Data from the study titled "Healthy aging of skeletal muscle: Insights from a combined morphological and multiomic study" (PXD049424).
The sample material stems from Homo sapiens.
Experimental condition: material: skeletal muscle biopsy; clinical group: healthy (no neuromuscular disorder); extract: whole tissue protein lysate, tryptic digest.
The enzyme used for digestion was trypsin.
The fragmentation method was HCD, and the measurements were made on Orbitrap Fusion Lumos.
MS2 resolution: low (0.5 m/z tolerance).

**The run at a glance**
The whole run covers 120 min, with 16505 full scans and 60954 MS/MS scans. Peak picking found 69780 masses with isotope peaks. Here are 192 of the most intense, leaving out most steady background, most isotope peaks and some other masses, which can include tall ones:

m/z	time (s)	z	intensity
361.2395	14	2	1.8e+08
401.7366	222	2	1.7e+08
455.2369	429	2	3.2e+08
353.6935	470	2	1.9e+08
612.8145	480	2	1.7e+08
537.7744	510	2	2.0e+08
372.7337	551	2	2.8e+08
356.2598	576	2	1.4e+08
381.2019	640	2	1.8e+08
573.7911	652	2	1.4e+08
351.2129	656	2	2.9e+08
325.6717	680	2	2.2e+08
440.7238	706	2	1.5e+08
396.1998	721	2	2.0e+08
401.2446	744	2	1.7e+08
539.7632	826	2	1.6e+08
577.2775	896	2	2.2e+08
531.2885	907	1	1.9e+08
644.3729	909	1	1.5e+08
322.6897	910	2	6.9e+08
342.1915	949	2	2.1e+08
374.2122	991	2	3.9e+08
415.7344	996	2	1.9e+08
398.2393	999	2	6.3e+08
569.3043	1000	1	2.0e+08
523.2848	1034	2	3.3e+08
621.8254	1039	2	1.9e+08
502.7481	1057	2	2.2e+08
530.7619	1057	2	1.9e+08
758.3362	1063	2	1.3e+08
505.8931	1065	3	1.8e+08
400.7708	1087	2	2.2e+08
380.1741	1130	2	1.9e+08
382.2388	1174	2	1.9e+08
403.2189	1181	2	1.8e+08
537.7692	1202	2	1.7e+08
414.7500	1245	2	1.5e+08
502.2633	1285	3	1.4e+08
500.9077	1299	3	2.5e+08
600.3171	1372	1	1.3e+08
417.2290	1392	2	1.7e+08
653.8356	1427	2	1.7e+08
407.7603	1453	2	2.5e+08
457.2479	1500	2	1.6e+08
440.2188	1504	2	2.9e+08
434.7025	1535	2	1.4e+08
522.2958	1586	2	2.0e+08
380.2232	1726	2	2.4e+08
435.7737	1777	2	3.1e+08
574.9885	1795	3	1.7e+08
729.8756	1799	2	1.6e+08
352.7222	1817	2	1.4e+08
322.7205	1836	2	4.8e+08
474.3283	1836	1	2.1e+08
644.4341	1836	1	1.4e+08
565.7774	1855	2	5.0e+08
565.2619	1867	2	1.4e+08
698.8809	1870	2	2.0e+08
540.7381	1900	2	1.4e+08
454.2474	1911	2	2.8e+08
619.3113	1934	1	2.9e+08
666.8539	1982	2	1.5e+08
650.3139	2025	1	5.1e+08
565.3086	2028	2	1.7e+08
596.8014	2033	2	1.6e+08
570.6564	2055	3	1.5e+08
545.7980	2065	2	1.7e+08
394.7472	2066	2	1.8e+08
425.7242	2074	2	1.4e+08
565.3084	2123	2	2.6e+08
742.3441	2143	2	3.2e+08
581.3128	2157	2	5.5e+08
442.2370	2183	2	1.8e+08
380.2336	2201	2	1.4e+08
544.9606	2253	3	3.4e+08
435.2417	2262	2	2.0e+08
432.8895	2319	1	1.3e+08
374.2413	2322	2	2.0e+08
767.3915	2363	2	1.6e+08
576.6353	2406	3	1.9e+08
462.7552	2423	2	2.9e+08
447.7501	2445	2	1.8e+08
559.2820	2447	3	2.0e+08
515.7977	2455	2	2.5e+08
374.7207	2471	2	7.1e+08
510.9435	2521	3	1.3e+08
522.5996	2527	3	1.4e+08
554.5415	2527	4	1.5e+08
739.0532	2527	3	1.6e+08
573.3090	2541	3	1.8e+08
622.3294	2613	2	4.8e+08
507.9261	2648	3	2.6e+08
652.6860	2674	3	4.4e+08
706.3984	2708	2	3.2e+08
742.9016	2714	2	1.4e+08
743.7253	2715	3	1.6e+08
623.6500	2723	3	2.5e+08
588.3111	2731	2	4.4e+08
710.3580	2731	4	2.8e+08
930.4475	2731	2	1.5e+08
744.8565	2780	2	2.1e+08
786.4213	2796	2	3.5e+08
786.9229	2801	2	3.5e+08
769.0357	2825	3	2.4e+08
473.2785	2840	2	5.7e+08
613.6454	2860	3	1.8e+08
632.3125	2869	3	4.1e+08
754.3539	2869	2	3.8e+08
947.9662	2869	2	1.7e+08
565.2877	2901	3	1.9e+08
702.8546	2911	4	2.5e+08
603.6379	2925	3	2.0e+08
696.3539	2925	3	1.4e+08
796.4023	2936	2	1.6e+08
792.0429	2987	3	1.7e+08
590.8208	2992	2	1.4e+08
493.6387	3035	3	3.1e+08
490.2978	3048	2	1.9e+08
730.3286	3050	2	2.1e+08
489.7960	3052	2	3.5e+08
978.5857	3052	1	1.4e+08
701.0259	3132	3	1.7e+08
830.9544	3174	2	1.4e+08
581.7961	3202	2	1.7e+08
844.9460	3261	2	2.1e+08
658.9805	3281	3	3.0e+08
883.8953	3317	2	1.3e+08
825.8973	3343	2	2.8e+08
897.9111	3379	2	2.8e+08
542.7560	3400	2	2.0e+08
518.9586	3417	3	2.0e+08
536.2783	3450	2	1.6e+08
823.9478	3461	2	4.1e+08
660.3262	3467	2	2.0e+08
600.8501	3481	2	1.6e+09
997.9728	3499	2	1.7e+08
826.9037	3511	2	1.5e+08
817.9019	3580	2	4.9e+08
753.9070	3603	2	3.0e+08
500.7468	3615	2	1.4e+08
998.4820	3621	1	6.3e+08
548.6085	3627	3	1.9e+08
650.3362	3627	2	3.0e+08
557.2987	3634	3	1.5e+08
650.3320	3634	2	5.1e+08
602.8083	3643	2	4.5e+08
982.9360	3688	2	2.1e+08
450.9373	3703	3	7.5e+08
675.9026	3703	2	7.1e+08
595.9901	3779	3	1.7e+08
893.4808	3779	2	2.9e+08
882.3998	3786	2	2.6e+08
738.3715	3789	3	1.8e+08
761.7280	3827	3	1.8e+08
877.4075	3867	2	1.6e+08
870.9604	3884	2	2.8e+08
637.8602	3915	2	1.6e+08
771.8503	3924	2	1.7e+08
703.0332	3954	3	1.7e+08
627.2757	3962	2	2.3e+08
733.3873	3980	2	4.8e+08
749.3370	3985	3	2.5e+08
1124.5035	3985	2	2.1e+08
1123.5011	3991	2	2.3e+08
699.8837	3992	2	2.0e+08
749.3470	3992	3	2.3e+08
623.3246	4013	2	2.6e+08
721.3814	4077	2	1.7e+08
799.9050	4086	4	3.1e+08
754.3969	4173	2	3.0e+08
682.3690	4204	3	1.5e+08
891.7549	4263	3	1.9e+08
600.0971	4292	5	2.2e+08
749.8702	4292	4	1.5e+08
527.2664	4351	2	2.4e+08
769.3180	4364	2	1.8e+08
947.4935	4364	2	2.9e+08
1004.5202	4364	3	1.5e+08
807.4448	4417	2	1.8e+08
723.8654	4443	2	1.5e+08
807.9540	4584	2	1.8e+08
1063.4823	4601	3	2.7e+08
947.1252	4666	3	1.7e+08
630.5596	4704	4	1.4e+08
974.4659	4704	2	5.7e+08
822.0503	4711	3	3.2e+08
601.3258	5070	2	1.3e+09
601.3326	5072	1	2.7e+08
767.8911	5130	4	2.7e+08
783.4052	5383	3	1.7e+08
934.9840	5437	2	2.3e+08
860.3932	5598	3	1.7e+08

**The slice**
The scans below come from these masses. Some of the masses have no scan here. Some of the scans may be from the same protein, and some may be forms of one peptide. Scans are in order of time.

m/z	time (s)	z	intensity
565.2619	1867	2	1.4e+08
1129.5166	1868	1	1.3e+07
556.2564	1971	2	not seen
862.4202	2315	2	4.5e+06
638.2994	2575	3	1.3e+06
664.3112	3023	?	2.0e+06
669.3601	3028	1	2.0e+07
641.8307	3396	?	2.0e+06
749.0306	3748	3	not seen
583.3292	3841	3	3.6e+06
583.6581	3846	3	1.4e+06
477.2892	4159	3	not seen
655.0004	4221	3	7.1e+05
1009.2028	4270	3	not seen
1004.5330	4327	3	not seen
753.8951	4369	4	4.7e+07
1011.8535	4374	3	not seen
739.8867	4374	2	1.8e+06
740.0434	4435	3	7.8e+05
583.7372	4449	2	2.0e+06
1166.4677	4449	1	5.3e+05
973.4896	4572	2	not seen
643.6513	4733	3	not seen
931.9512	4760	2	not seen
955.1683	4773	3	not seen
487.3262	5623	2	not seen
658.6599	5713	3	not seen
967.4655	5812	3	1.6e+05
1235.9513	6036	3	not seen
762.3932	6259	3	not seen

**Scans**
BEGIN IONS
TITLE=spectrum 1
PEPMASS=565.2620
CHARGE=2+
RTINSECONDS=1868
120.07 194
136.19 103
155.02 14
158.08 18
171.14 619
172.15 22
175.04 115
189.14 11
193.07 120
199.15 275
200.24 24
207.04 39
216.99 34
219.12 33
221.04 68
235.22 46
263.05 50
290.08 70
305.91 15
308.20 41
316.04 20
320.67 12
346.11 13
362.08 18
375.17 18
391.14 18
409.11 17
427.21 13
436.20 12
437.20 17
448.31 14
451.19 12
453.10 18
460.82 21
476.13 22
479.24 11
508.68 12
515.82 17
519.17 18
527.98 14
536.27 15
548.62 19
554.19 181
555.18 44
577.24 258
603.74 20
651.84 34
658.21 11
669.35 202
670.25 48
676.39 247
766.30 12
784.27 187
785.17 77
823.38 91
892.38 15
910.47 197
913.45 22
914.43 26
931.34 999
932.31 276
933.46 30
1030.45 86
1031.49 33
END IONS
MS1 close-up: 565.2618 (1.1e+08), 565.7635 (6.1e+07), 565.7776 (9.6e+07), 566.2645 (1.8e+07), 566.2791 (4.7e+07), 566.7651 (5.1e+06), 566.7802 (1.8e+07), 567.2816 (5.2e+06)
Leading candidate: VVFDDTYDR
Estimated confidence: 0.99
Protein: Carbonic anhydrase 3 (CA3, P07451)
Fragment assignments: y7 (931.34) | a2 (171.14) | y7 M+1 (932.31) | b2 (199.15) | y5 (669.35) | immonium F (120.07) | y6 (784.27) | y4 (554.19) | y1 (175.04) | immonium Y (136.19) | y8 (1030.45) | y6 M+1 (785.17) | y2 (290.08) | y5 M+1 (670.25) | y4 M+1 (555.18) | y8 M+1 (1031.49) | y7-17 (914.43) | y7-18 (913.45)

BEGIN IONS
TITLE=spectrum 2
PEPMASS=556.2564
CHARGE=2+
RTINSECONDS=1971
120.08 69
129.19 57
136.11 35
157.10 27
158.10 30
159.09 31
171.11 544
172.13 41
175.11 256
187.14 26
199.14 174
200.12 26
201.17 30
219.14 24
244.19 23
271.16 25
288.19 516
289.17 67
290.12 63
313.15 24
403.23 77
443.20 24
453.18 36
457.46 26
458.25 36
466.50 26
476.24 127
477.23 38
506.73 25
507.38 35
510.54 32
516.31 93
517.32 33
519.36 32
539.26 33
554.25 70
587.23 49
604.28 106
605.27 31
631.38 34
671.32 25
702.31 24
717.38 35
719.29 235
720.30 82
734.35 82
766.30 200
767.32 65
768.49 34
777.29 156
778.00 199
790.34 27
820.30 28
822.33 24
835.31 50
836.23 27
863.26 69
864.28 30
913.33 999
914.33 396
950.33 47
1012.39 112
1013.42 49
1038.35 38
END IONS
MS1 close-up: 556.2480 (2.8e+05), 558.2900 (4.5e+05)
Against scan 1, the neutral mass is about 18.01 Da lighter. Recurring here: scan 1's b2, y1, y2 and y4. Moved by the same mass: that scan's y6 to 766.30, y7 to 913.33, y8 to 1012.39.
Leading candidate: VVFD(-h2o)DTYDR
Estimated confidence: 0.55
Other contenders: VVFDD(-h2o)TYDR - 0.30
Positional isomers that this scan does not fully resolve.
Protein: Carbonic anhydrase 3 (CA3, P07451)
Fragment assignments under the best match: y7 (913.33) | a2 (171.11) | y7 M+1 (914.33) | y1 (175.11) | y6 (766.30) | b2 (199.14) | y8 (1012.39) | y4 (554.25) | immonium F (120.08) | y6 M+1 (767.32) | y2 (290.12) | y8 M+1 (1013.42) | y3 (453.18) | immonium Y (136.11) | y1-17 (158.10) | y1-18 (157.10) | y8^2 (506.73) | b4 (443.20) | b7 (822.33)

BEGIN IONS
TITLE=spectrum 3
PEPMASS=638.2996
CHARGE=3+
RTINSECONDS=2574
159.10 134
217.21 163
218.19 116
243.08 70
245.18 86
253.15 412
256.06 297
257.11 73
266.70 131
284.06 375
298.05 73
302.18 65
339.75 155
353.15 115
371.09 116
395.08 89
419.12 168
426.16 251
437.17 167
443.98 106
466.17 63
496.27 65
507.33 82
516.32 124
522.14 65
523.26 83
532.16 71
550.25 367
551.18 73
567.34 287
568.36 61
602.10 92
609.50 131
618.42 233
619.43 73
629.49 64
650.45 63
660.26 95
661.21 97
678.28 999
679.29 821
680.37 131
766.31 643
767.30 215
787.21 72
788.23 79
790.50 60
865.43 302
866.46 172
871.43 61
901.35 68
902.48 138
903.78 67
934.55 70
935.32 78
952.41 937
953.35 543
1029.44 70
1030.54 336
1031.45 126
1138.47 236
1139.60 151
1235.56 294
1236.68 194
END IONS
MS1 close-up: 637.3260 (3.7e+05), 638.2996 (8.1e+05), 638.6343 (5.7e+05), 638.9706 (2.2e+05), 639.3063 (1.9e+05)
Leading candidate: HDPSLQPWSVSYD(-h2o)GGSAK
Estimated confidence: 0.80
Other contenders: HDPSLQPWSVSYDGGS(-h2o)AK - 0.05
Positional isomers that this scan does not fully resolve.
Protein: Carbonic anhydrase 3 (CA3, P07451)
Fragment assignments under the best match: b6 (678.28) | y10 (952.41) | y7 (679.29) | y8 (766.31) | y10 M+1 (953.35) | b2 (253.15) | b5 (550.25) | y9 (865.43) | y12 (1235.56) | y11 (1138.47) | y12^2 (618.42) | y8 M+1 (767.30) | y12 M+1 (1236.68) | y9 M+1 (866.46) | y5 or b4-18 (419.12) | b4 (437.17) | b6^2 (339.75) | y11 M+1 (1139.60) | immonium W (159.10) | y7 M+1 (680.37) | y6 (516.32) | b6-17 or y7-18 (661.21) | b6-18 (660.26) | y10-17 (935.32) | b5 M+1 (551.18) | b5-18 (532.16)

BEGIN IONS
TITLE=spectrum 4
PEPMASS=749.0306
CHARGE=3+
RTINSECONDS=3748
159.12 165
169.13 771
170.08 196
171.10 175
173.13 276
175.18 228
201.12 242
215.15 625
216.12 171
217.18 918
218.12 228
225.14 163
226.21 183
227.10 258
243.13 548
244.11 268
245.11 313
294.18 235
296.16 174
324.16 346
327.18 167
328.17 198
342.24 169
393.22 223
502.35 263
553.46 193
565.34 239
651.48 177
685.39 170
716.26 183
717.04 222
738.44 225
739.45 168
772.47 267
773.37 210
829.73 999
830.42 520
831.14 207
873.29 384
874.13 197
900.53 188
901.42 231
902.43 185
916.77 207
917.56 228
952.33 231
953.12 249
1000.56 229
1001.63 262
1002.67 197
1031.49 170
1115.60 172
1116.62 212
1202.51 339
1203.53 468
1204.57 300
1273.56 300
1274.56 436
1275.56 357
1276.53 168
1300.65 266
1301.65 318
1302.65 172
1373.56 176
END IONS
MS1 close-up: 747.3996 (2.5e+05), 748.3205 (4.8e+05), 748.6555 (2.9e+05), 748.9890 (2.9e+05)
Leading candidate: ELVASSPEMGQ(deam)DFDHVTLLR
Estimated confidence: 0.85
Protein: Spectrin beta chain, erythrocytic (SPTB, P11277)
Fragment assignments: y14^2 (829.73) | a2 (215.15) | b2 (243.13) | y15^2 (873.29) | b3-18 (324.16) | y11 (1301.65) | y4 (502.35) | b10 (1001.63) | y3^2 (201.12) | y17^2 (952.33) | y8 (1000.56) | y1 (175.18) | y6 (738.44) | y12^2 (717.04) | b10 M+1 (1002.67) | y11^2 (651.48) | y11 M+1 (1302.65) | y9 (1115.60) | b3 (342.24) | b2-18 (225.14)

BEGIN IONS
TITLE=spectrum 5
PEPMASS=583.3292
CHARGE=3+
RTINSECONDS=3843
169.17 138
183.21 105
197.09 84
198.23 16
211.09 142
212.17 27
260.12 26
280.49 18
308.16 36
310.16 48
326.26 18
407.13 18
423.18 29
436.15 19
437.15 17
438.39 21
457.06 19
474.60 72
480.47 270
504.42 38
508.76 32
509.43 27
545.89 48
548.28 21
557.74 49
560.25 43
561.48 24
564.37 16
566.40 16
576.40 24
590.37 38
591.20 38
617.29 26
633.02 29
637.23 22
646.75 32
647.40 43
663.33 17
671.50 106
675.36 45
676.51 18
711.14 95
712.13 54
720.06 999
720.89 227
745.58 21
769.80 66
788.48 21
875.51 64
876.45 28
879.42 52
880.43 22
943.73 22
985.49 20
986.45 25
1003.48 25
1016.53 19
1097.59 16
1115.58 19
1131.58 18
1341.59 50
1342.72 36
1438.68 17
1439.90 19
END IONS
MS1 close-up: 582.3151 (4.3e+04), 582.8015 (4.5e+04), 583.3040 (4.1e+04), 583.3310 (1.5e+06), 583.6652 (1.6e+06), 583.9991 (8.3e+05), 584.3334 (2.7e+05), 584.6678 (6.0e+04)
Leading candidate: LPVPPLQQSLDHYLK
Estimated confidence: 0.99
Protein: Carnitine O-acetyltransferase (CRAT, P43155)
Fragment assignments: y12^2 (720.06) | y12^3 (480.47) | b2 (211.09) | y11^2 (671.50) | a2 (183.21) | y12-18^2 or y12-17^2 (711.14) | y7 (875.51) | y11 (1341.59) | b3 (310.16) | y5 (675.36) | y4 (560.25) | b5 (504.42) | y11 M+1 (1342.72) | y3 (423.18) | y7 M+1 (876.45) | y2 (260.12) | b6 (617.29) | y8-17 (986.45) | y8 (1003.48) | y7^2 (438.39) | y6 (788.48) | y5 M+1 (676.51) | y9 (1131.58) | y12 (1438.68)

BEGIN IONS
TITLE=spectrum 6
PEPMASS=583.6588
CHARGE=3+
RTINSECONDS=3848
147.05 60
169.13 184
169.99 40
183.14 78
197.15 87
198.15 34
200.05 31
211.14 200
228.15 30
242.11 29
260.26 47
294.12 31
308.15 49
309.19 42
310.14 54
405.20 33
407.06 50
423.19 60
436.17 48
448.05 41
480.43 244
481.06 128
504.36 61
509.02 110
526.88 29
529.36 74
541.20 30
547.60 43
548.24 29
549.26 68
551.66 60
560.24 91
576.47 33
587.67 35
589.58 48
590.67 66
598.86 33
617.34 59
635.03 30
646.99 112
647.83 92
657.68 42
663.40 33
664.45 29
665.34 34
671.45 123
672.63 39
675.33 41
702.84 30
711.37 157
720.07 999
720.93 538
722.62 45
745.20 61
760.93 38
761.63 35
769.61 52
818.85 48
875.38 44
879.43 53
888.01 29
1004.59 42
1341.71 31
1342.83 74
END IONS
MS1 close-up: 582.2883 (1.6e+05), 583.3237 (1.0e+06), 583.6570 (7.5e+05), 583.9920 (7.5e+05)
Relative to scan 5, this peptide measures about 0.99 Da heavier. The peaks in common include that scan's b5, b6, y2, y3, y4, y5, y7 and y12^2.
Leading candidate: LPVPPLQQ(deam)SLDHYLK
Estimated confidence: 0.75
Other contenders: LPVPPLQQSLDHYLK isolated at M+1 - 0.15; LPVPPLQ(deam)QSLDHYLK - 0.10
Protein: Carnitine O-acetyltransferase (CRAT, P43155)
Fragment assignments under the best match: y12^2 (720.07) | b2 (211.14) | y12-18^2 (711.37) | b9^2 or y12^3 (481.06) | y4 (560.24) | a2 (183.14) | b5 (504.36) | y1 (147.05) | y3 (423.19) | b6 (617.34) | b3 (310.14) | y2 (260.26) | y7 (875.38) | y8 (1004.59) | y5 (675.33) | y3-18 (405.20) | y2-18 (242.11)

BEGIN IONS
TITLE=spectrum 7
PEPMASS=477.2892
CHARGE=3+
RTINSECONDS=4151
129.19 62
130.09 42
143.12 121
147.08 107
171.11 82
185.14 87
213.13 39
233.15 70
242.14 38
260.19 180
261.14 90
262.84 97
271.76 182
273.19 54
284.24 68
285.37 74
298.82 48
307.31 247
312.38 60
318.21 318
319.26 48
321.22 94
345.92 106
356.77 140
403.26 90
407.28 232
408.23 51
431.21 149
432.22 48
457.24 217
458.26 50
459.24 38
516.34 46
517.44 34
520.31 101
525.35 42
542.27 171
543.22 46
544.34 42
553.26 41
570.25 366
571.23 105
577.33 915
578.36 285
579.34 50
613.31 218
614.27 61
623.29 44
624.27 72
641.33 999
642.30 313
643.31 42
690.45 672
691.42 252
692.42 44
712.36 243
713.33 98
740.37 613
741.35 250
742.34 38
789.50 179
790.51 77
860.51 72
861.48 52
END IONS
Leading candidate: QRDGIAVIGIFLK
Estimated confidence: 0.98
Protein: Carbonic anhydrase 3 (CA3, P07451)
Fragment assignments: b6 (641.33) | y5 (577.33) | y6 (690.45) | b7 (740.37) | b5 (570.25) | b6 M+1 (642.30) | y5 M+1 (578.36) | y6 M+1 (691.42) | b7 M+1 (741.35) | y3 (407.28) | b4 (457.24) | y2 (260.19) | y7 (789.50) | a5 (542.27) | y8^2 (431.21) | b2^2 (143.12) | y1 (147.08) | y6^2 (345.92) | b5 M+1 (571.23) | y4 (520.31) | b6^2 (321.22) | y7 M+1 (790.51) | b6-17 (624.27) | y8 (860.51) | y3 M+1 (408.23) | b4 M+1 (458.26) | b6-18 (623.29) | b5-17 (553.26) | y2-18 (242.14)

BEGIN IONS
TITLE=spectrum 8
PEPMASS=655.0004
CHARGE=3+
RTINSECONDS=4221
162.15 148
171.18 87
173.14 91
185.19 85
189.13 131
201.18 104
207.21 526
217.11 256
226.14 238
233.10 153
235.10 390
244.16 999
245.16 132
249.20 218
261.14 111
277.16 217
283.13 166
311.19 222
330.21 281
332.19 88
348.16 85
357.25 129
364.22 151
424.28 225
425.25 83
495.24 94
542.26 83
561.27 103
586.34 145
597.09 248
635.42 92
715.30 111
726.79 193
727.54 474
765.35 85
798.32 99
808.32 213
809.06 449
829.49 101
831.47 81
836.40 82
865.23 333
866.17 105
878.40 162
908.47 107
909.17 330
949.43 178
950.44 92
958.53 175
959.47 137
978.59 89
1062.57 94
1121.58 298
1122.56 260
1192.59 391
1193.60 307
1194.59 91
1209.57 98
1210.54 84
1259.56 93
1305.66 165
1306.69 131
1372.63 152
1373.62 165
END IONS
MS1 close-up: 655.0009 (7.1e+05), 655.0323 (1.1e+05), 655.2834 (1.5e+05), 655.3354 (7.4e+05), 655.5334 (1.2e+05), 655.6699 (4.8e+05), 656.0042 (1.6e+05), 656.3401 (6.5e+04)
Leading candidate: FSLYFLAYEDKNDIPK
Estimated confidence: 0.99
Protein: Lactoylglutathione lyase (GLO1, Q04760)
Fragment assignments: y2 (244.16) | a2 (207.21) | y10 (1192.59) | b2 (235.10) | y14^2 (865.23) | b15^2 (909.17) | y10 M+1 (1193.60) | y9 (1121.58) | b3-18 (330.21) | y9 M+1 (1122.56) | b2-18 (217.11) | y10^2 (597.09) | y2-18 (226.14) | y13^2 (808.32) | y12^2 (726.79) | y8 (958.53) | y11 (1305.66) | y5 (586.34) | y8 M+1 (959.47) | y11 M+1 (1306.69) | y3 (357.25) | y15^2 (908.47) | y9^2 (561.27) | y7 (829.49) | b3 (348.16)

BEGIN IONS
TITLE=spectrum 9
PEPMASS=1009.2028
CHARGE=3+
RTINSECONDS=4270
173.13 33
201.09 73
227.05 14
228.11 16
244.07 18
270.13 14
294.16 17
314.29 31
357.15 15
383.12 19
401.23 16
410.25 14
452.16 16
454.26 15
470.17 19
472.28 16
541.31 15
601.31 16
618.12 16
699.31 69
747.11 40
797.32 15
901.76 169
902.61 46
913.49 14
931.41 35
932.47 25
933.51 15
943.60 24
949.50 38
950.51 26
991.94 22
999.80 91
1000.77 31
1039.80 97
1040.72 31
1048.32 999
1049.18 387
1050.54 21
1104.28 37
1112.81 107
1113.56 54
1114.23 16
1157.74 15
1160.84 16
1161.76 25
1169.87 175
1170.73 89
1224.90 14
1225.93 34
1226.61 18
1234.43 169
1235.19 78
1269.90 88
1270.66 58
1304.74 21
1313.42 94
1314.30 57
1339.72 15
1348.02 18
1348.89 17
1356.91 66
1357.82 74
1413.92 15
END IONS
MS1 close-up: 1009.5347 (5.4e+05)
Leading candidate: SLLSSAENEPPVPLVSNWRPPQPINNR(me)
Estimated confidence: 0.60
Other contenders: SLLSSAENEPPVPLVSNWR(me)PPQPINNR - 0.15
Positional isomers that this scan does not fully resolve.
Protein: Carbonic anhydrase 3 (CA3, P07451), if the peptide is right
Fragment assignments under the best match: y18^2 (1048.32) | y20^2 (1169.87) | y21^2 (1234.43) | y15^2 (901.76) | y19^2 (1112.81) | y23^2 (1313.42) | y17^2 (999.80) | y22^2 (1269.90) | b2 (201.09) | y18^3 (699.31) | y24^2 (1356.91) | y12^2 (747.11) | y8 (949.50) | b9 (931.41) | a2 (173.13) | y8 M+1 (950.51)

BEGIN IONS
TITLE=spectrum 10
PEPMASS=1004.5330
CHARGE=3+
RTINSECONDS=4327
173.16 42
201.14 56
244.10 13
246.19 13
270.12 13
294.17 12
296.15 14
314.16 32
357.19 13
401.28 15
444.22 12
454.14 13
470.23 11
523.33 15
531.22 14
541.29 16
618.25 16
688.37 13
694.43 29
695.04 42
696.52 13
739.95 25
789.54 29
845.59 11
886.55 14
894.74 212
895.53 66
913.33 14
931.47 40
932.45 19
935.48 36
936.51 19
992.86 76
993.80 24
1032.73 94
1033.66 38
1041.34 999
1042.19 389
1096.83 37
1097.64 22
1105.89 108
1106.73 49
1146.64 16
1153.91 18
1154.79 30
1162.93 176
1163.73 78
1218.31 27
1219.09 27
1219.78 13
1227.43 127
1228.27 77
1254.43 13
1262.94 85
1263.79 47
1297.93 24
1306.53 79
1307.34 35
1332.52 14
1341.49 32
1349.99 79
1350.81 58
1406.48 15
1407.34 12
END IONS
Leading candidate: SLLSSAENEPPVPLVSNWRPPQPINNR
Estimated confidence: 0.99
Protein: Carbonic anhydrase 3 (CA3, P07451)
Fragment assignments: y18^2 (1041.34) | y15^2 (894.74) | y20^2 (1162.93) | y21^2 (1227.43) | y19^2 (1105.89) | y22^2 (1262.94) | y24^2 (1349.99) | y23^2 (1306.53) | y17^2 (992.86) | b2 (201.14) | a2 (173.16) | b9 (931.47) | y19-18^2 (1096.83) | y8 (935.48) | b3 (314.16) | y13^2 (789.54) | y21-18^2 (1218.31) | y12^2 (739.95) | y8 M+1 (936.51) | b9 M+1 (932.45)

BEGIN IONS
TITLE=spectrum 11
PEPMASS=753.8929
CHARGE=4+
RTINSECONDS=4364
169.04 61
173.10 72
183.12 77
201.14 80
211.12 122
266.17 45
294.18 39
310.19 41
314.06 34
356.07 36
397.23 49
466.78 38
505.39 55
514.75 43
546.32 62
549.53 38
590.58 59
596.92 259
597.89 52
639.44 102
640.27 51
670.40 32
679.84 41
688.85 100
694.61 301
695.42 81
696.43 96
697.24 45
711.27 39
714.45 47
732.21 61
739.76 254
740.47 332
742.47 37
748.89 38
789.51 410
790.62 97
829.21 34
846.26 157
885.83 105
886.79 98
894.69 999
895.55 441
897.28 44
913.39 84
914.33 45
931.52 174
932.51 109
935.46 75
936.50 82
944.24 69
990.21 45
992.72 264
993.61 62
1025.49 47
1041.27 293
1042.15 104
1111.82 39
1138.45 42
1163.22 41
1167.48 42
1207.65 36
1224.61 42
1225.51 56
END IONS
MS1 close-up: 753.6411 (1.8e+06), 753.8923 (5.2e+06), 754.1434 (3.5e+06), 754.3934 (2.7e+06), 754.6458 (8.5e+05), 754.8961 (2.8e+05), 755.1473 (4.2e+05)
Against scan 10, this peptide measures about 0.97 Da heavier. Recurring here: that scan's b3, y8, y12^2, y13^2, y15^2, y17^2, y18^2 and y20^2.
Leading candidate: SLLSSAEN(deam)EPPVPLVSNWRPPQPINNR
Estimated confidence: 0.50
Other contenders: SLLSSAENEPPVPLVSNWRPPQPINNR isolated at M+1 - 0.20; SLLSSAENEPPVPLVSN(deam)WRPPQPINNR - 0.10; SLLSSAENEPPVPLVSNWRPPQPINN(deam)R - 0.05
Protein: Carbonic anhydrase 3 (CA3, P07451)
Fragment assignments under the best match: y15^2 (894.69) | y13^2 (789.51) | y18^3 (694.61) | y18^2 (1041.27) | y17^2 (992.72) | y15^3 (596.92) | y12^2 (739.76) | y14^2 (846.26) | y15-18^2 or y15-17^2 (885.83) | y10^2 (639.44) | y11^2 (696.43) | b2 (201.14) | b2-18 (183.12) | y8 (935.46) | a2 (173.10) | y16^2 (944.24) | y9^2 (546.32) | b12 (1225.51) | y20^2 (1163.22) | b12-18 (1207.65) | b3 (314.06) | b7-18 (670.40)

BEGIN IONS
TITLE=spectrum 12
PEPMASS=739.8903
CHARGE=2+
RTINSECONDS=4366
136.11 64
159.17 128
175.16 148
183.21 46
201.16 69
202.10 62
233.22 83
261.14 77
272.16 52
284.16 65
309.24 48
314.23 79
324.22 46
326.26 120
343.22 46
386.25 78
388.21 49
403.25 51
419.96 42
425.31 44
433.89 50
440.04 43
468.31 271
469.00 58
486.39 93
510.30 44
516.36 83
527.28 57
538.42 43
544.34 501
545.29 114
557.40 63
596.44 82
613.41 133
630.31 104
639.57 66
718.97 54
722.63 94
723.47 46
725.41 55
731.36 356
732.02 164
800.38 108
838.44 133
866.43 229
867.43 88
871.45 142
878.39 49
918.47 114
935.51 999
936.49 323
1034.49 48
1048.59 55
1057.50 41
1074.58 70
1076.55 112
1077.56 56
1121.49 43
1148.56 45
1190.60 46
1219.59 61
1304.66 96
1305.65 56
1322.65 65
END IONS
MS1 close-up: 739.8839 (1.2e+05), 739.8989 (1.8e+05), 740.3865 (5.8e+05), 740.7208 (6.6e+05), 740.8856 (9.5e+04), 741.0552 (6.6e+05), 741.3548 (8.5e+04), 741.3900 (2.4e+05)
Leading candidate: SNWRPPQPINNR
Estimated confidence: 0.90
Protein: Carbonic anhydrase 3 (CA3, P07451)
Fragment assignments: y8 (935.51) | b4 (544.34) | precursor-18^2 (731.36) | y8 M+1 (936.49) | y8^2 (468.31) | b7 (866.43) | y1 (175.16) | y5 (613.41) | y7 (838.44) | immonium W (159.17) | b4 M+1 (545.29) | y8-17 (918.47) | b9 (1076.55) | b11 (1304.66) | b7 M+1 (867.43) | y4 (516.36) | y3-17 (386.25) | y9-17 (1074.58) | y10^2 (639.57) | b2 (202.10) | b4-17 (527.28) | b9 M+1 (1077.56) | b11 M+1 (1305.65) | a9 (1048.59) | y2-17 (272.16) | y3 (403.25) | b3 (388.21) | b10 (1190.60) | y7^2 (419.96)

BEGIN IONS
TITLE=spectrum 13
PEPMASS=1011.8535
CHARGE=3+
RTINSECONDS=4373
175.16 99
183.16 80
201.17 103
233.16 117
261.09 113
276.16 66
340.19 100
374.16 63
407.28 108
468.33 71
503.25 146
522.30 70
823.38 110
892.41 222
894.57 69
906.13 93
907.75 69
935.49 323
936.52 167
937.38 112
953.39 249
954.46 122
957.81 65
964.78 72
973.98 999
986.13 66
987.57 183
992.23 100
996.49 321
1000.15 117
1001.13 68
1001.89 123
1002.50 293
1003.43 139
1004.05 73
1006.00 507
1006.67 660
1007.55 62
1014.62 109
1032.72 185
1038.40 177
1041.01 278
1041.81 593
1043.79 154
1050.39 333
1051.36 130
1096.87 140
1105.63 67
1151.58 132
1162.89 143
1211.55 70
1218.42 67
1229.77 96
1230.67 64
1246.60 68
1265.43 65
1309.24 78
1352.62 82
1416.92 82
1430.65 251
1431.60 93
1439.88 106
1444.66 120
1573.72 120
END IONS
Leading candidate: SLLSSAENEPPVPLVSNWRPPQPINNR, carrying a sodium ion in place of a proton (+21.982 Da) at an undetermined site
Estimated confidence: 0.40
Protein: Carbonic anhydrase 3 (CA3, P07451), if the peptide is right
Fragment assignments: precursor-18^3 (1006.00) | b10 or b19^2 (1050.39) | y8 (935.49) | y18^2 or b19-18^2 (1041.01) | b26^2 (1430.65) | b9 (953.39) | y8 M+1 (936.52) | y20^2 (1162.89) | b9 M+1 (954.46) | b2 (201.17) | y1 (175.16) | b2-18 (183.16) | y8^2 (468.33) | b22^2 (1211.55) | y24^3 (907.75) | y15^2 (894.57) | b12 (1246.60) | y19^2 (1105.63)

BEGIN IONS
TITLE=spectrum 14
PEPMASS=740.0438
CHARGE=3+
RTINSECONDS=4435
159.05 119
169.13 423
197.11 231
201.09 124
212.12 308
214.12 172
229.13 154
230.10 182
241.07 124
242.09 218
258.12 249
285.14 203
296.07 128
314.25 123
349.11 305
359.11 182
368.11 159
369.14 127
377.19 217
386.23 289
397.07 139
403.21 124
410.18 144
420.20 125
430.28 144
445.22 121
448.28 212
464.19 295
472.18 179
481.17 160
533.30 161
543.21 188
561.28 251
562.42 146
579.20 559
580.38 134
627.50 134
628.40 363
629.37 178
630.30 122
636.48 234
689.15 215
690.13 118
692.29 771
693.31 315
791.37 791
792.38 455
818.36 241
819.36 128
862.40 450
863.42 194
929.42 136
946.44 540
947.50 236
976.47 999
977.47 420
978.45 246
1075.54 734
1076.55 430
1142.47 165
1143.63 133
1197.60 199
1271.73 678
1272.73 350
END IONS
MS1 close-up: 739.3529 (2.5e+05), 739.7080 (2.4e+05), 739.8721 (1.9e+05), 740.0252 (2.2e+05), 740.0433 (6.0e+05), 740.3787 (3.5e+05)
Leading candidate: ASAFALQ(deam)EQPVVNAVIDDTTK
Estimated confidence: 0.60
Other contenders: ASAFALQEQ(deam)PVVNAVIDDTTK - 0.20; ASAFALQEQPVVN(deam)AVIDDTTK - 0.10
Positional isomers that this scan does not fully resolve.
Protein: Dihydrolipoyllysine-residue succinyltransferase component of 2-oxoglutarate dehydrogenase complex, mitochondrial (DLST, P36957)
Fragment assignments under the best match: y9 (976.47) | y7 (791.37) | y6 (692.29) | y10 (1075.54) | y12 (1271.73) | y5 (579.20) | y7 M+1 (792.38) | y8 (862.40) | y10 M+1 (1076.55) | y9 M+1 (977.47) | y12 M+1 (1272.73) | y6 M+1 (693.31) | b3-18 (212.12) | y3 (349.11) | y4 (464.19) | b6 (561.28) | y12^2 (636.48) | b4 (377.19) | b5 (448.28) | y8 M+1 (863.42) | b6-18 (543.21) | b4-18 (359.11) | b3 (230.10) | a6 (533.30) | b9-18 (929.42) | y5 M+1 (580.38) | y12-18^2 (627.50) | a5 (420.20) | b2 (159.05)

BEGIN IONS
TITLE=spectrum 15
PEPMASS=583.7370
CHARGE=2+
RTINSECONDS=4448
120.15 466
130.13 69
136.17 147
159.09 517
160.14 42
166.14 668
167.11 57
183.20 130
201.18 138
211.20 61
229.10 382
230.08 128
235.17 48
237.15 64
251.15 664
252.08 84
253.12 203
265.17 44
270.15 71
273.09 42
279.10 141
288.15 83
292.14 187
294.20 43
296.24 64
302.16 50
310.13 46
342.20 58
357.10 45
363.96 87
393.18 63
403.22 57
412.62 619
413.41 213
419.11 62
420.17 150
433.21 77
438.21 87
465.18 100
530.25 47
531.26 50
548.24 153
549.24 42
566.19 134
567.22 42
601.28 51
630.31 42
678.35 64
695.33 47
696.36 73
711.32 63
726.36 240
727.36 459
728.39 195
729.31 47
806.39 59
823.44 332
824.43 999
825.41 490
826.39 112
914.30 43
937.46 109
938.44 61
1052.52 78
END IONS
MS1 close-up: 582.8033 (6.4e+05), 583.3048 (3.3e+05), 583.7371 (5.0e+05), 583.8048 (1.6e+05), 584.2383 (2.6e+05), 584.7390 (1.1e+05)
Leading candidate: DYWTYQGSF
Estimated confidence: 0.90
Protein: Carbonic anhydrase 3 (CA3, P07451)
Fragment assignments: y1 (166.14) | a2 (251.15) | immonium W (159.09) | immonium F (120.15) | y2 (253.12) | y3-18 (292.14) | b4-18 (548.24) | y4-18 (420.17) | immonium Y (136.17) | b2 (279.10) | b4 (566.19) | b3 (465.18) | y4 (438.21) | b5-18 (711.32) | y5 (601.28) | y2-18 (235.17) | y3 (310.13) | b7 (914.30) | b4-18 M+1 (549.24) | b4 M+1 (567.22)

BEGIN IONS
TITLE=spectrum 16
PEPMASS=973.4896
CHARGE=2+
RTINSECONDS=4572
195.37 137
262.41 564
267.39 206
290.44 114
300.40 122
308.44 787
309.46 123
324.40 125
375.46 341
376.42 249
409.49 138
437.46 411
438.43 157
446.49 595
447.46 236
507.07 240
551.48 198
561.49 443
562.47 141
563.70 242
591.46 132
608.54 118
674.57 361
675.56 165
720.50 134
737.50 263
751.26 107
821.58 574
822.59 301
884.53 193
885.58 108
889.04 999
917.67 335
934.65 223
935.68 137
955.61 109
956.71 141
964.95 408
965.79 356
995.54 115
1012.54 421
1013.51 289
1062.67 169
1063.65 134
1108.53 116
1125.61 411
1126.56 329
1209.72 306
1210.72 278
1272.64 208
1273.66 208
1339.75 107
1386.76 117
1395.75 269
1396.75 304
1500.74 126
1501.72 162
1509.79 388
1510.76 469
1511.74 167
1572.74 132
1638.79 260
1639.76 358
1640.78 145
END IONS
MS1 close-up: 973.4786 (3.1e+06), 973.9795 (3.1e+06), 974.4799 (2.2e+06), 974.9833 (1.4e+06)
Leading candidate: IGHENGEFQIFLDALDK
Estimated confidence: 0.99
Protein: Carbonic anhydrase 3 (CA3, P07451)
Fragment assignments: b3 (308.44) | y4 (446.49) | y7 (821.58) | y2 (262.41) | y5 (561.49) | b9 (1012.54) | b4 (437.46) | b10 (1125.61) | precursor-18^2 (964.95) | y13 (1509.79) | y6 (674.57) | y3 (375.46) | b10 M+1 (1126.56) | y10 (1209.72) | y7 M+1 (822.59) | b9 M+1 (1013.51) | y10 M+1 (1210.72) | y12 (1395.75) | b7 (737.50) | y14 (1638.79) | b10^2 (563.70) | b9^2 (507.07) | y4 M+1 (447.46) | y8 (934.65) | b11 M+1 (1273.66) | b11 (1272.64) | b5 (551.48) | b8 (884.53) | y9 (1062.67) | y6 M+1 (675.56) | b4 M+1 (438.43) | y5 M+1 (562.47) | a4 (409.49) | y8 M+1 (935.68) | b7-17 (720.50) | y9 M+1 (1063.65) | b6-17 (591.46) | b13 (1500.74) | b6 (608.54) | b9-17 (995.54) | b3-18 (290.44) | b8 M+1 (885.58) | b13^2 (751.26)

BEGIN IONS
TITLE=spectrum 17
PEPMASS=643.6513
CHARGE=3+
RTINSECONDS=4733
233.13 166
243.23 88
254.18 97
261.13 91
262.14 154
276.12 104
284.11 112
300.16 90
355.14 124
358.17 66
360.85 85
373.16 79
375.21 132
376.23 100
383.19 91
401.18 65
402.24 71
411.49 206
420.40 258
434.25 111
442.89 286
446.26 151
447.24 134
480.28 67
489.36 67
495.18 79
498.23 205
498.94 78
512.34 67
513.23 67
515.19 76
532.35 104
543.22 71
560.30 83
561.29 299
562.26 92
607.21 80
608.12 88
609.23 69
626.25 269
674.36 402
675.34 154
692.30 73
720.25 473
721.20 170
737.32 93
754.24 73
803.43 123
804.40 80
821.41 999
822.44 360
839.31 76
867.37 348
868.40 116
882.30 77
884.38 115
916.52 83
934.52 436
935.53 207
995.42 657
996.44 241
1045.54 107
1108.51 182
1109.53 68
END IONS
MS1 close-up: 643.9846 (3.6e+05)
Leading candidate: unidentified

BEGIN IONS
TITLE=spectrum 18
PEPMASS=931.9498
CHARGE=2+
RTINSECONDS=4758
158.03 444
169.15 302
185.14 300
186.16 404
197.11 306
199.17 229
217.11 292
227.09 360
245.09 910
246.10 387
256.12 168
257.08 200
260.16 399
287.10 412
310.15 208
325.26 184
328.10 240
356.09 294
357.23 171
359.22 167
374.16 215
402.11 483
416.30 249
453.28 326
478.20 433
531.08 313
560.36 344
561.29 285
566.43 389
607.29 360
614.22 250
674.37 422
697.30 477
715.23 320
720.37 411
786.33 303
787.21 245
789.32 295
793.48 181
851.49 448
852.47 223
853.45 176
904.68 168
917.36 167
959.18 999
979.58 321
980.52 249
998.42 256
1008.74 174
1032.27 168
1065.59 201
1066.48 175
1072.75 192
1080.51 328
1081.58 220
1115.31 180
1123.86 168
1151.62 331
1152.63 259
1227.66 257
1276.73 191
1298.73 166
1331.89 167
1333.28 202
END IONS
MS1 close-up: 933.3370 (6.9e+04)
Leading candidate: unknown

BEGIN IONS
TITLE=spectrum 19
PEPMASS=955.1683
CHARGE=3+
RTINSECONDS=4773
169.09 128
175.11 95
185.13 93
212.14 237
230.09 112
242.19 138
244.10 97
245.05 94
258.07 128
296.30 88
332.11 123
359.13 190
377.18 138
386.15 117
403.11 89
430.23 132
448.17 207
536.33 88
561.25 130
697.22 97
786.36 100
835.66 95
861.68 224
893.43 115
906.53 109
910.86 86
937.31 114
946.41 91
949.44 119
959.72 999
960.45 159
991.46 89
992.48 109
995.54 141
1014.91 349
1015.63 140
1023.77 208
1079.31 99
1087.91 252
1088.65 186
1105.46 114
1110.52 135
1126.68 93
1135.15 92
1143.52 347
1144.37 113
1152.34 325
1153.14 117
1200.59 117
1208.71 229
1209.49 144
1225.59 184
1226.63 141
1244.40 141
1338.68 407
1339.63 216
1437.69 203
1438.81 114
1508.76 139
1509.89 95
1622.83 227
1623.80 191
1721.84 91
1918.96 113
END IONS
Leading candidate: ASAFALQEQPVVNAVIDDTTKEVVYR
Estimated confidence: 0.99
Protein: Dihydrolipoyllysine-residue succinyltransferase component of 2-oxoglutarate dehydrogenase complex, mitochondrial (DLST, P36957)
Fragment assignments: y17^2 (959.72) | y11 (1338.68) | y18-18^2 or y18-17^2 (1014.91) | y20-17^2 or y20-18^2 (1143.52) | y20^2 (1152.34) | y19^2 (1087.91) | b3-18 (212.14) | y21^2 (1208.71) | y14 (1622.83) | y15^2 (861.68) | y11 M+1 (1339.63) | y18^2 (1023.77) | b5 (448.17) | y12 (1437.69) | y14 M+1 (1623.80) | b4-18 (359.13) | y10 (1225.59) | y8 (995.54) | y22^2 (1244.40) | y10 M+1 (1226.63) | y13 (1508.76) | b4 (377.18) | y9 (1110.52) | b5-18 (430.23) | b6 (561.25) | precursor-18^3 (949.44) | y12 M+1 (1438.81) | b3 (230.09) | y13 M+1 (1509.89) | y1 (175.11) | y15 (1721.84) | b9 (946.41) | y4 (536.33) | y16^2 (910.86)

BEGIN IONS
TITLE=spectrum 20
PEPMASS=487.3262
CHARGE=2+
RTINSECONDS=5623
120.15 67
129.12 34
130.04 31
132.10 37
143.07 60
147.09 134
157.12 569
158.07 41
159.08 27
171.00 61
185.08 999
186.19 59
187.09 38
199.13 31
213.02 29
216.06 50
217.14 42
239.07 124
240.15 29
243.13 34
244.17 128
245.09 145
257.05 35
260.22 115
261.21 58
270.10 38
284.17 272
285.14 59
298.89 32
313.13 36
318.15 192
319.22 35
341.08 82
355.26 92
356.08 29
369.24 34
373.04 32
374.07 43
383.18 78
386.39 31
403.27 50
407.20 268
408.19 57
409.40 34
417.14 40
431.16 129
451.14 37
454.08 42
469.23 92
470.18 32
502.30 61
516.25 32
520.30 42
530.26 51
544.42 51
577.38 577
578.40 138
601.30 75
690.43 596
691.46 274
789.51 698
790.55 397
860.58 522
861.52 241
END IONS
Relative to scan 7, this peptide measures about 456.21 Da lighter. The peaks in common include that scan's y1, y2, y3, y4, y5, y6, y7 and y8. Shifted by that mass: scan 7's b6 to 185.08 (b2 here), b7 to 284.17 (b3 here).
Leading candidate: IAVIGIFLK
Estimated confidence: 0.60
Other contenders: LAVLGIFLK - 0.40
The sequence fits with Ile and with Leu.
Protein: Carbonic anhydrase 3 (CA3, P07451) (or a close relative)
Fragment assignments under the best match: b2 (185.08) | y7 (789.51) | y6 (690.43) | y5 (577.38) | a2 (157.12) | y8 (860.58) | y7 M+1 (790.55) | y6 M+1 (691.46) | b3 (284.17) | y3 (407.20) | y8 M+1 (861.52) | y5 M+1 (578.40) | y1 (147.09) | y2 (260.22) | immonium F (120.15) | y4-18 (502.30) | y3 M+1 (408.19) | y4 (520.30) | a4 (369.24) | y1-18 (129.12) | y2-17 (243.13)

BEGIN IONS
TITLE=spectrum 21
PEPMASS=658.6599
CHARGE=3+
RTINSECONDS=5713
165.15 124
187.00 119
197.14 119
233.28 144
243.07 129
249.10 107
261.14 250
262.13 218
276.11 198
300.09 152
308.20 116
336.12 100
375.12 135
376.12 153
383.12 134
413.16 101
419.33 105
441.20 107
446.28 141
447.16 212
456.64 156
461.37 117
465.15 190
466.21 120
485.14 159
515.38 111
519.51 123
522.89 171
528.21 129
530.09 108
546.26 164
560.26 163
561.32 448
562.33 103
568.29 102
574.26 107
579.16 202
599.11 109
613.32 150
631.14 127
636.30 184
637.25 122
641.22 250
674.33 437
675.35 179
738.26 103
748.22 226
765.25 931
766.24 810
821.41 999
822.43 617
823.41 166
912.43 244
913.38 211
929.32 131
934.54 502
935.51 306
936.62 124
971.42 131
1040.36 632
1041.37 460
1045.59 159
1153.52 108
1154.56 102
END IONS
Relative to scan 16, this peptide measures about 27.99 Da heavier. The peaks in common include that scan's y2, y3, y4, y5, y6, y7 and y8. Shifted by that mass: that scan's b3 to 336.12, b4 to 465.15, b5 to 579.16, b6 to 636.30, b7 to 765.25.
Leading candidate: (fo)-IGHENGEFQIFLDALDK
Estimated confidence: 0.80
Protein: Carbonic anhydrase 3 (CA3, P07451), if the peptide is right
Fragment assignments: y7 (821.41) | b7 (765.25) | b9 (1040.36) | y7 M+1 (822.43) | y8 (934.54) | b9 M+1 (1041.37) | y5 (561.32) | y6 (674.33) | y8 M+1 (935.51) | b8 (912.43) | b7-17 (748.22) | y2 (262.13) | b4-18 (447.16) | b5 (579.16) | b4 (465.15) | b6 (636.30) | y6 M+1 (675.35) | b8^2 (456.64) | b4^2 (233.28) | y4 (446.28) | y3 (375.12) | b7^2 (383.12) | a3 (308.20) | b10 (1153.52) | y5 M+1 (562.33) | b10-18^2 (568.29) | b3 (336.12)

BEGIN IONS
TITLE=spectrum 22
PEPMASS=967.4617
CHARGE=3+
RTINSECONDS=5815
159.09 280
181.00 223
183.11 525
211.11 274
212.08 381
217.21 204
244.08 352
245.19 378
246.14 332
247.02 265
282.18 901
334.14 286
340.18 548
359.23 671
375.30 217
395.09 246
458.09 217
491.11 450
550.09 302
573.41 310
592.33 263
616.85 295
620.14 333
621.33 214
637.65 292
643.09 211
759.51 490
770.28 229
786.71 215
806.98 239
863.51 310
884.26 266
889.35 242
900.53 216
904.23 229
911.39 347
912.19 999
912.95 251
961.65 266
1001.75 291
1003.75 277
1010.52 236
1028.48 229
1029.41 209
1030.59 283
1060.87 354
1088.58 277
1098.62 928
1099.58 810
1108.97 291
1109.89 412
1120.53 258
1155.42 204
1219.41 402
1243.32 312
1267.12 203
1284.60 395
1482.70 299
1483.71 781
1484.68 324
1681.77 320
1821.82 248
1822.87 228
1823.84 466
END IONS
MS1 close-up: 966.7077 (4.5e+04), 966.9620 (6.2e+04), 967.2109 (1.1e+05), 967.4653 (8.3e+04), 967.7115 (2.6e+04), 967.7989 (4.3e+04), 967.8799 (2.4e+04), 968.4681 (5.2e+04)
Leading candidate: FGEENIEVYHSYFWPLEWTIPSR isolated at M+1
Estimated confidence: 0.85
Protein: Thioredoxin reductase 1, cytoplasmic (TXNRD1, Q16881)
Fragment assignments: y9 (1098.62) | y9 M+1 (1099.58) | y3 (359.23) | y6 (759.51) | y19^2 (1219.41) | y10 (1284.60) | y13 (1681.77) | y5 (573.41) | y9^2 (550.09) | y8 (1001.75) | b3 (334.14) | immonium W (159.09) | b8-18 (900.53) | y10^2 (643.09) | b18-18^2 or b18-17^2 (1155.42)

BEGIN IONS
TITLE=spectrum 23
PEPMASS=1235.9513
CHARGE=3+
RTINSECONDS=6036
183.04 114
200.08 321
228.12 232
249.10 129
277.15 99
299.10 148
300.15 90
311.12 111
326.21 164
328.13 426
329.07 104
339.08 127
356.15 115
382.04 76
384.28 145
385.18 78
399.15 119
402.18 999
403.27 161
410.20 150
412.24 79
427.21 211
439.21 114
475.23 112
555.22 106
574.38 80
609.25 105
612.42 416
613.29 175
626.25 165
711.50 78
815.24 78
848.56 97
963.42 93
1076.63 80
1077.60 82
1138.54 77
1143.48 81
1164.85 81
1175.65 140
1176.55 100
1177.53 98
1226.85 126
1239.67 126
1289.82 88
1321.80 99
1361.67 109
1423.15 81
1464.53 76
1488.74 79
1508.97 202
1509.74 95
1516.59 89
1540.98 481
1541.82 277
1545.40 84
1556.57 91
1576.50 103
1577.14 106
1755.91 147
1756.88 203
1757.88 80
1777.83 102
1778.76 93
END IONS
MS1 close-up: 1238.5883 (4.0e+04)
Leading candidate: AQQVQAPVELYSDWLTVGHVDEFM(ox)SFVPIPGTK isolated at M+1
Estimated confidence: 0.85
Protein: Protein-arginine deiminase type-2 (PADI2, Q9Y2J8)
Fragment assignments: y4 (402.18) | b3 (328.13) | y6 (612.42) | b2 (200.08) | b4 (427.21) | y6 M+1 (613.29) | b6 or y17^3 (626.25) | y4 M+1 (403.27) | b4-17 (410.20) | y4-18 (384.28) | y11 (1239.67) | y7^2 (356.15) | b2-17 (183.04) | b3-17 (311.12) | b5 (555.22) | b6-17 (609.25) | b26-18^2 (1488.74) | y7 (711.50) | y20^2 (1138.54)

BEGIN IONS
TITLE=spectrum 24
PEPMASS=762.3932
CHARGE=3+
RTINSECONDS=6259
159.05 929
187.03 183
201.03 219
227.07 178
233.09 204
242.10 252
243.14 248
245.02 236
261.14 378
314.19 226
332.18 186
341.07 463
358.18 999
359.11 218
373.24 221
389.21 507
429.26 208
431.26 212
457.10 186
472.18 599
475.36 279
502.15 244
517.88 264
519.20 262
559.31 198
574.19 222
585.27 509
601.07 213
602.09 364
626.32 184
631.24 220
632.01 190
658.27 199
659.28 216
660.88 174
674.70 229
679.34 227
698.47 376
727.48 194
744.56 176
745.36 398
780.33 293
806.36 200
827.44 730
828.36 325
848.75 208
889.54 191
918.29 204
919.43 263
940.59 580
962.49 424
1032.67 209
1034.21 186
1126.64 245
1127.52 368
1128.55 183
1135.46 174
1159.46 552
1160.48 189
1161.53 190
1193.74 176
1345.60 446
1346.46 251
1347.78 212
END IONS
Leading candidate: GLAFIQDPD(-h2o)GYWIEILNPNK
Estimated confidence: 0.70
Other contenders: GLAFIQD(-h2o)PDGYWIEILNPNK - 0.15
Positional isomers that this scan does not fully resolve.
Protein: Lactoylglutathione lyase (GLO1, Q04760)
Fragment assignments under the best match: y3 (358.18) | immonium W (159.05) | y7 (827.44) | y4 (472.18) | y8 (940.59) | b11 (1159.46) | y5 (585.27) | b4 (389.21) | b12 (1345.60) | b7 (745.36) | y2 (261.14) | y6 (698.47) | b3 (242.10) | b12 M+1 (1346.46) | y9 (1126.64) | b5 (502.15) | y3 M+1 (359.11) | b11 M+1 (1160.48)

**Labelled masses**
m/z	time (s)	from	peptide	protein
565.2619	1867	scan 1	VVFDDTYDR	CA3
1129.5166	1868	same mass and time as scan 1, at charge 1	VVFDDTYDR	CA3
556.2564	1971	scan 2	VVFD(-h2o)DTYDR (site uncertain)	CA3
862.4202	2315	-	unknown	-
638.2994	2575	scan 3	HDPSLQPWSVSYD(-h2o)GGSAK (site uncertain)	CA3
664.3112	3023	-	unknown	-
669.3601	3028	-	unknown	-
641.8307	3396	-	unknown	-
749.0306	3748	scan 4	ELVASSPEMGQ(deam)DFDHVTLLR	SPTB
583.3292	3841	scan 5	LPVPPLQQSLDHYLK	CRAT
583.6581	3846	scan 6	LPVPPLQQ(deam)SLDHYLK (modification uncertain)	CRAT
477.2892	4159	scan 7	QRDGIAVIGIFLK	CA3
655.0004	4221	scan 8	FSLYFLAYEDKNDIPK	GLO1
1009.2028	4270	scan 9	SLLSSAENEPPVPLVSNWRPPQPINNR(me) (uncertain)	CA3, if the peptide is right
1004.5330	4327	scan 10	SLLSSAENEPPVPLVSNWRPPQPINNR	CA3
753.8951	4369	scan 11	SLLSSAEN(deam)EPPVPLVSNWRPPQPINNR (modification uncertain)	CA3
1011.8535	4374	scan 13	SLLSSAENEPPVPLVSNWRPPQPINNR with a sodium ion in place of a proton (+21.982 Da); the site is not settled (only a guess)	CA3, if the peptide is right
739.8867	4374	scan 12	SNWRPPQPINNR	CA3
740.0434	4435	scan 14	ASAFALQ(deam)EQPVVNAVIDDTTK (site uncertain)	DLST
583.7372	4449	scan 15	DYWTYQGSF	CA3
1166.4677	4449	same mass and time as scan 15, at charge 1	DYWTYQGSF	CA3
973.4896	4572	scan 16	IGHENGEFQIFLDALDK	CA3
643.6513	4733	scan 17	unknown	-
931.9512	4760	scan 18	unknown	-
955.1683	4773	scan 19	ASAFALQEQPVVNAVIDDTTKEVVYR	DLST
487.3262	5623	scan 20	IAVIGIFLK (I or L uncertain)	CA3 (or a close relative)
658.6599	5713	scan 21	(fo)-IGHENGEFQIFLDALDK (uncertain)	CA3, if the peptide is right
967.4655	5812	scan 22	FGEENIEVYHSYFWPLEWTIPSR isolated at M+1	TXNRD1
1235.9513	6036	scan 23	AQQVQAPVELYSDWLTVGHVDEFM(ox)SFVPIPGTK isolated at M+1	PADI2
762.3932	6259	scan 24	GLAFIQDPD(-h2o)GYWIEILNPNK (site uncertain)	GLO1

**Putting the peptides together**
- Scans 1, 2, 3, 7, 10, 11, 12, 15, 16 and 20: 8 peptides of Carbonic anhydrase 3 (CA3, P07451). These scans cover residues 40-57, 68-76, 136-165, 189-197 and 227-253 of its 260 residues. 1 of the peptides could also come from a close relative. Scans 9, 13 and 21 may belong here too.
- Scans 8 and 24: 2 peptides of Lactoylglutathione lyase (GLO1, Q04760). These scans cover residues 68-83 and 160-179 of its 184 residues.
- Scans 14 and 19: 2 peptides of Dihydrolipoyllysine-residue succinyltransferase component of 2-oxoglutarate dehydrogenase complex, mitochondrial (DLST, P36957). These scans cover residues 287-312 of its 453 residues.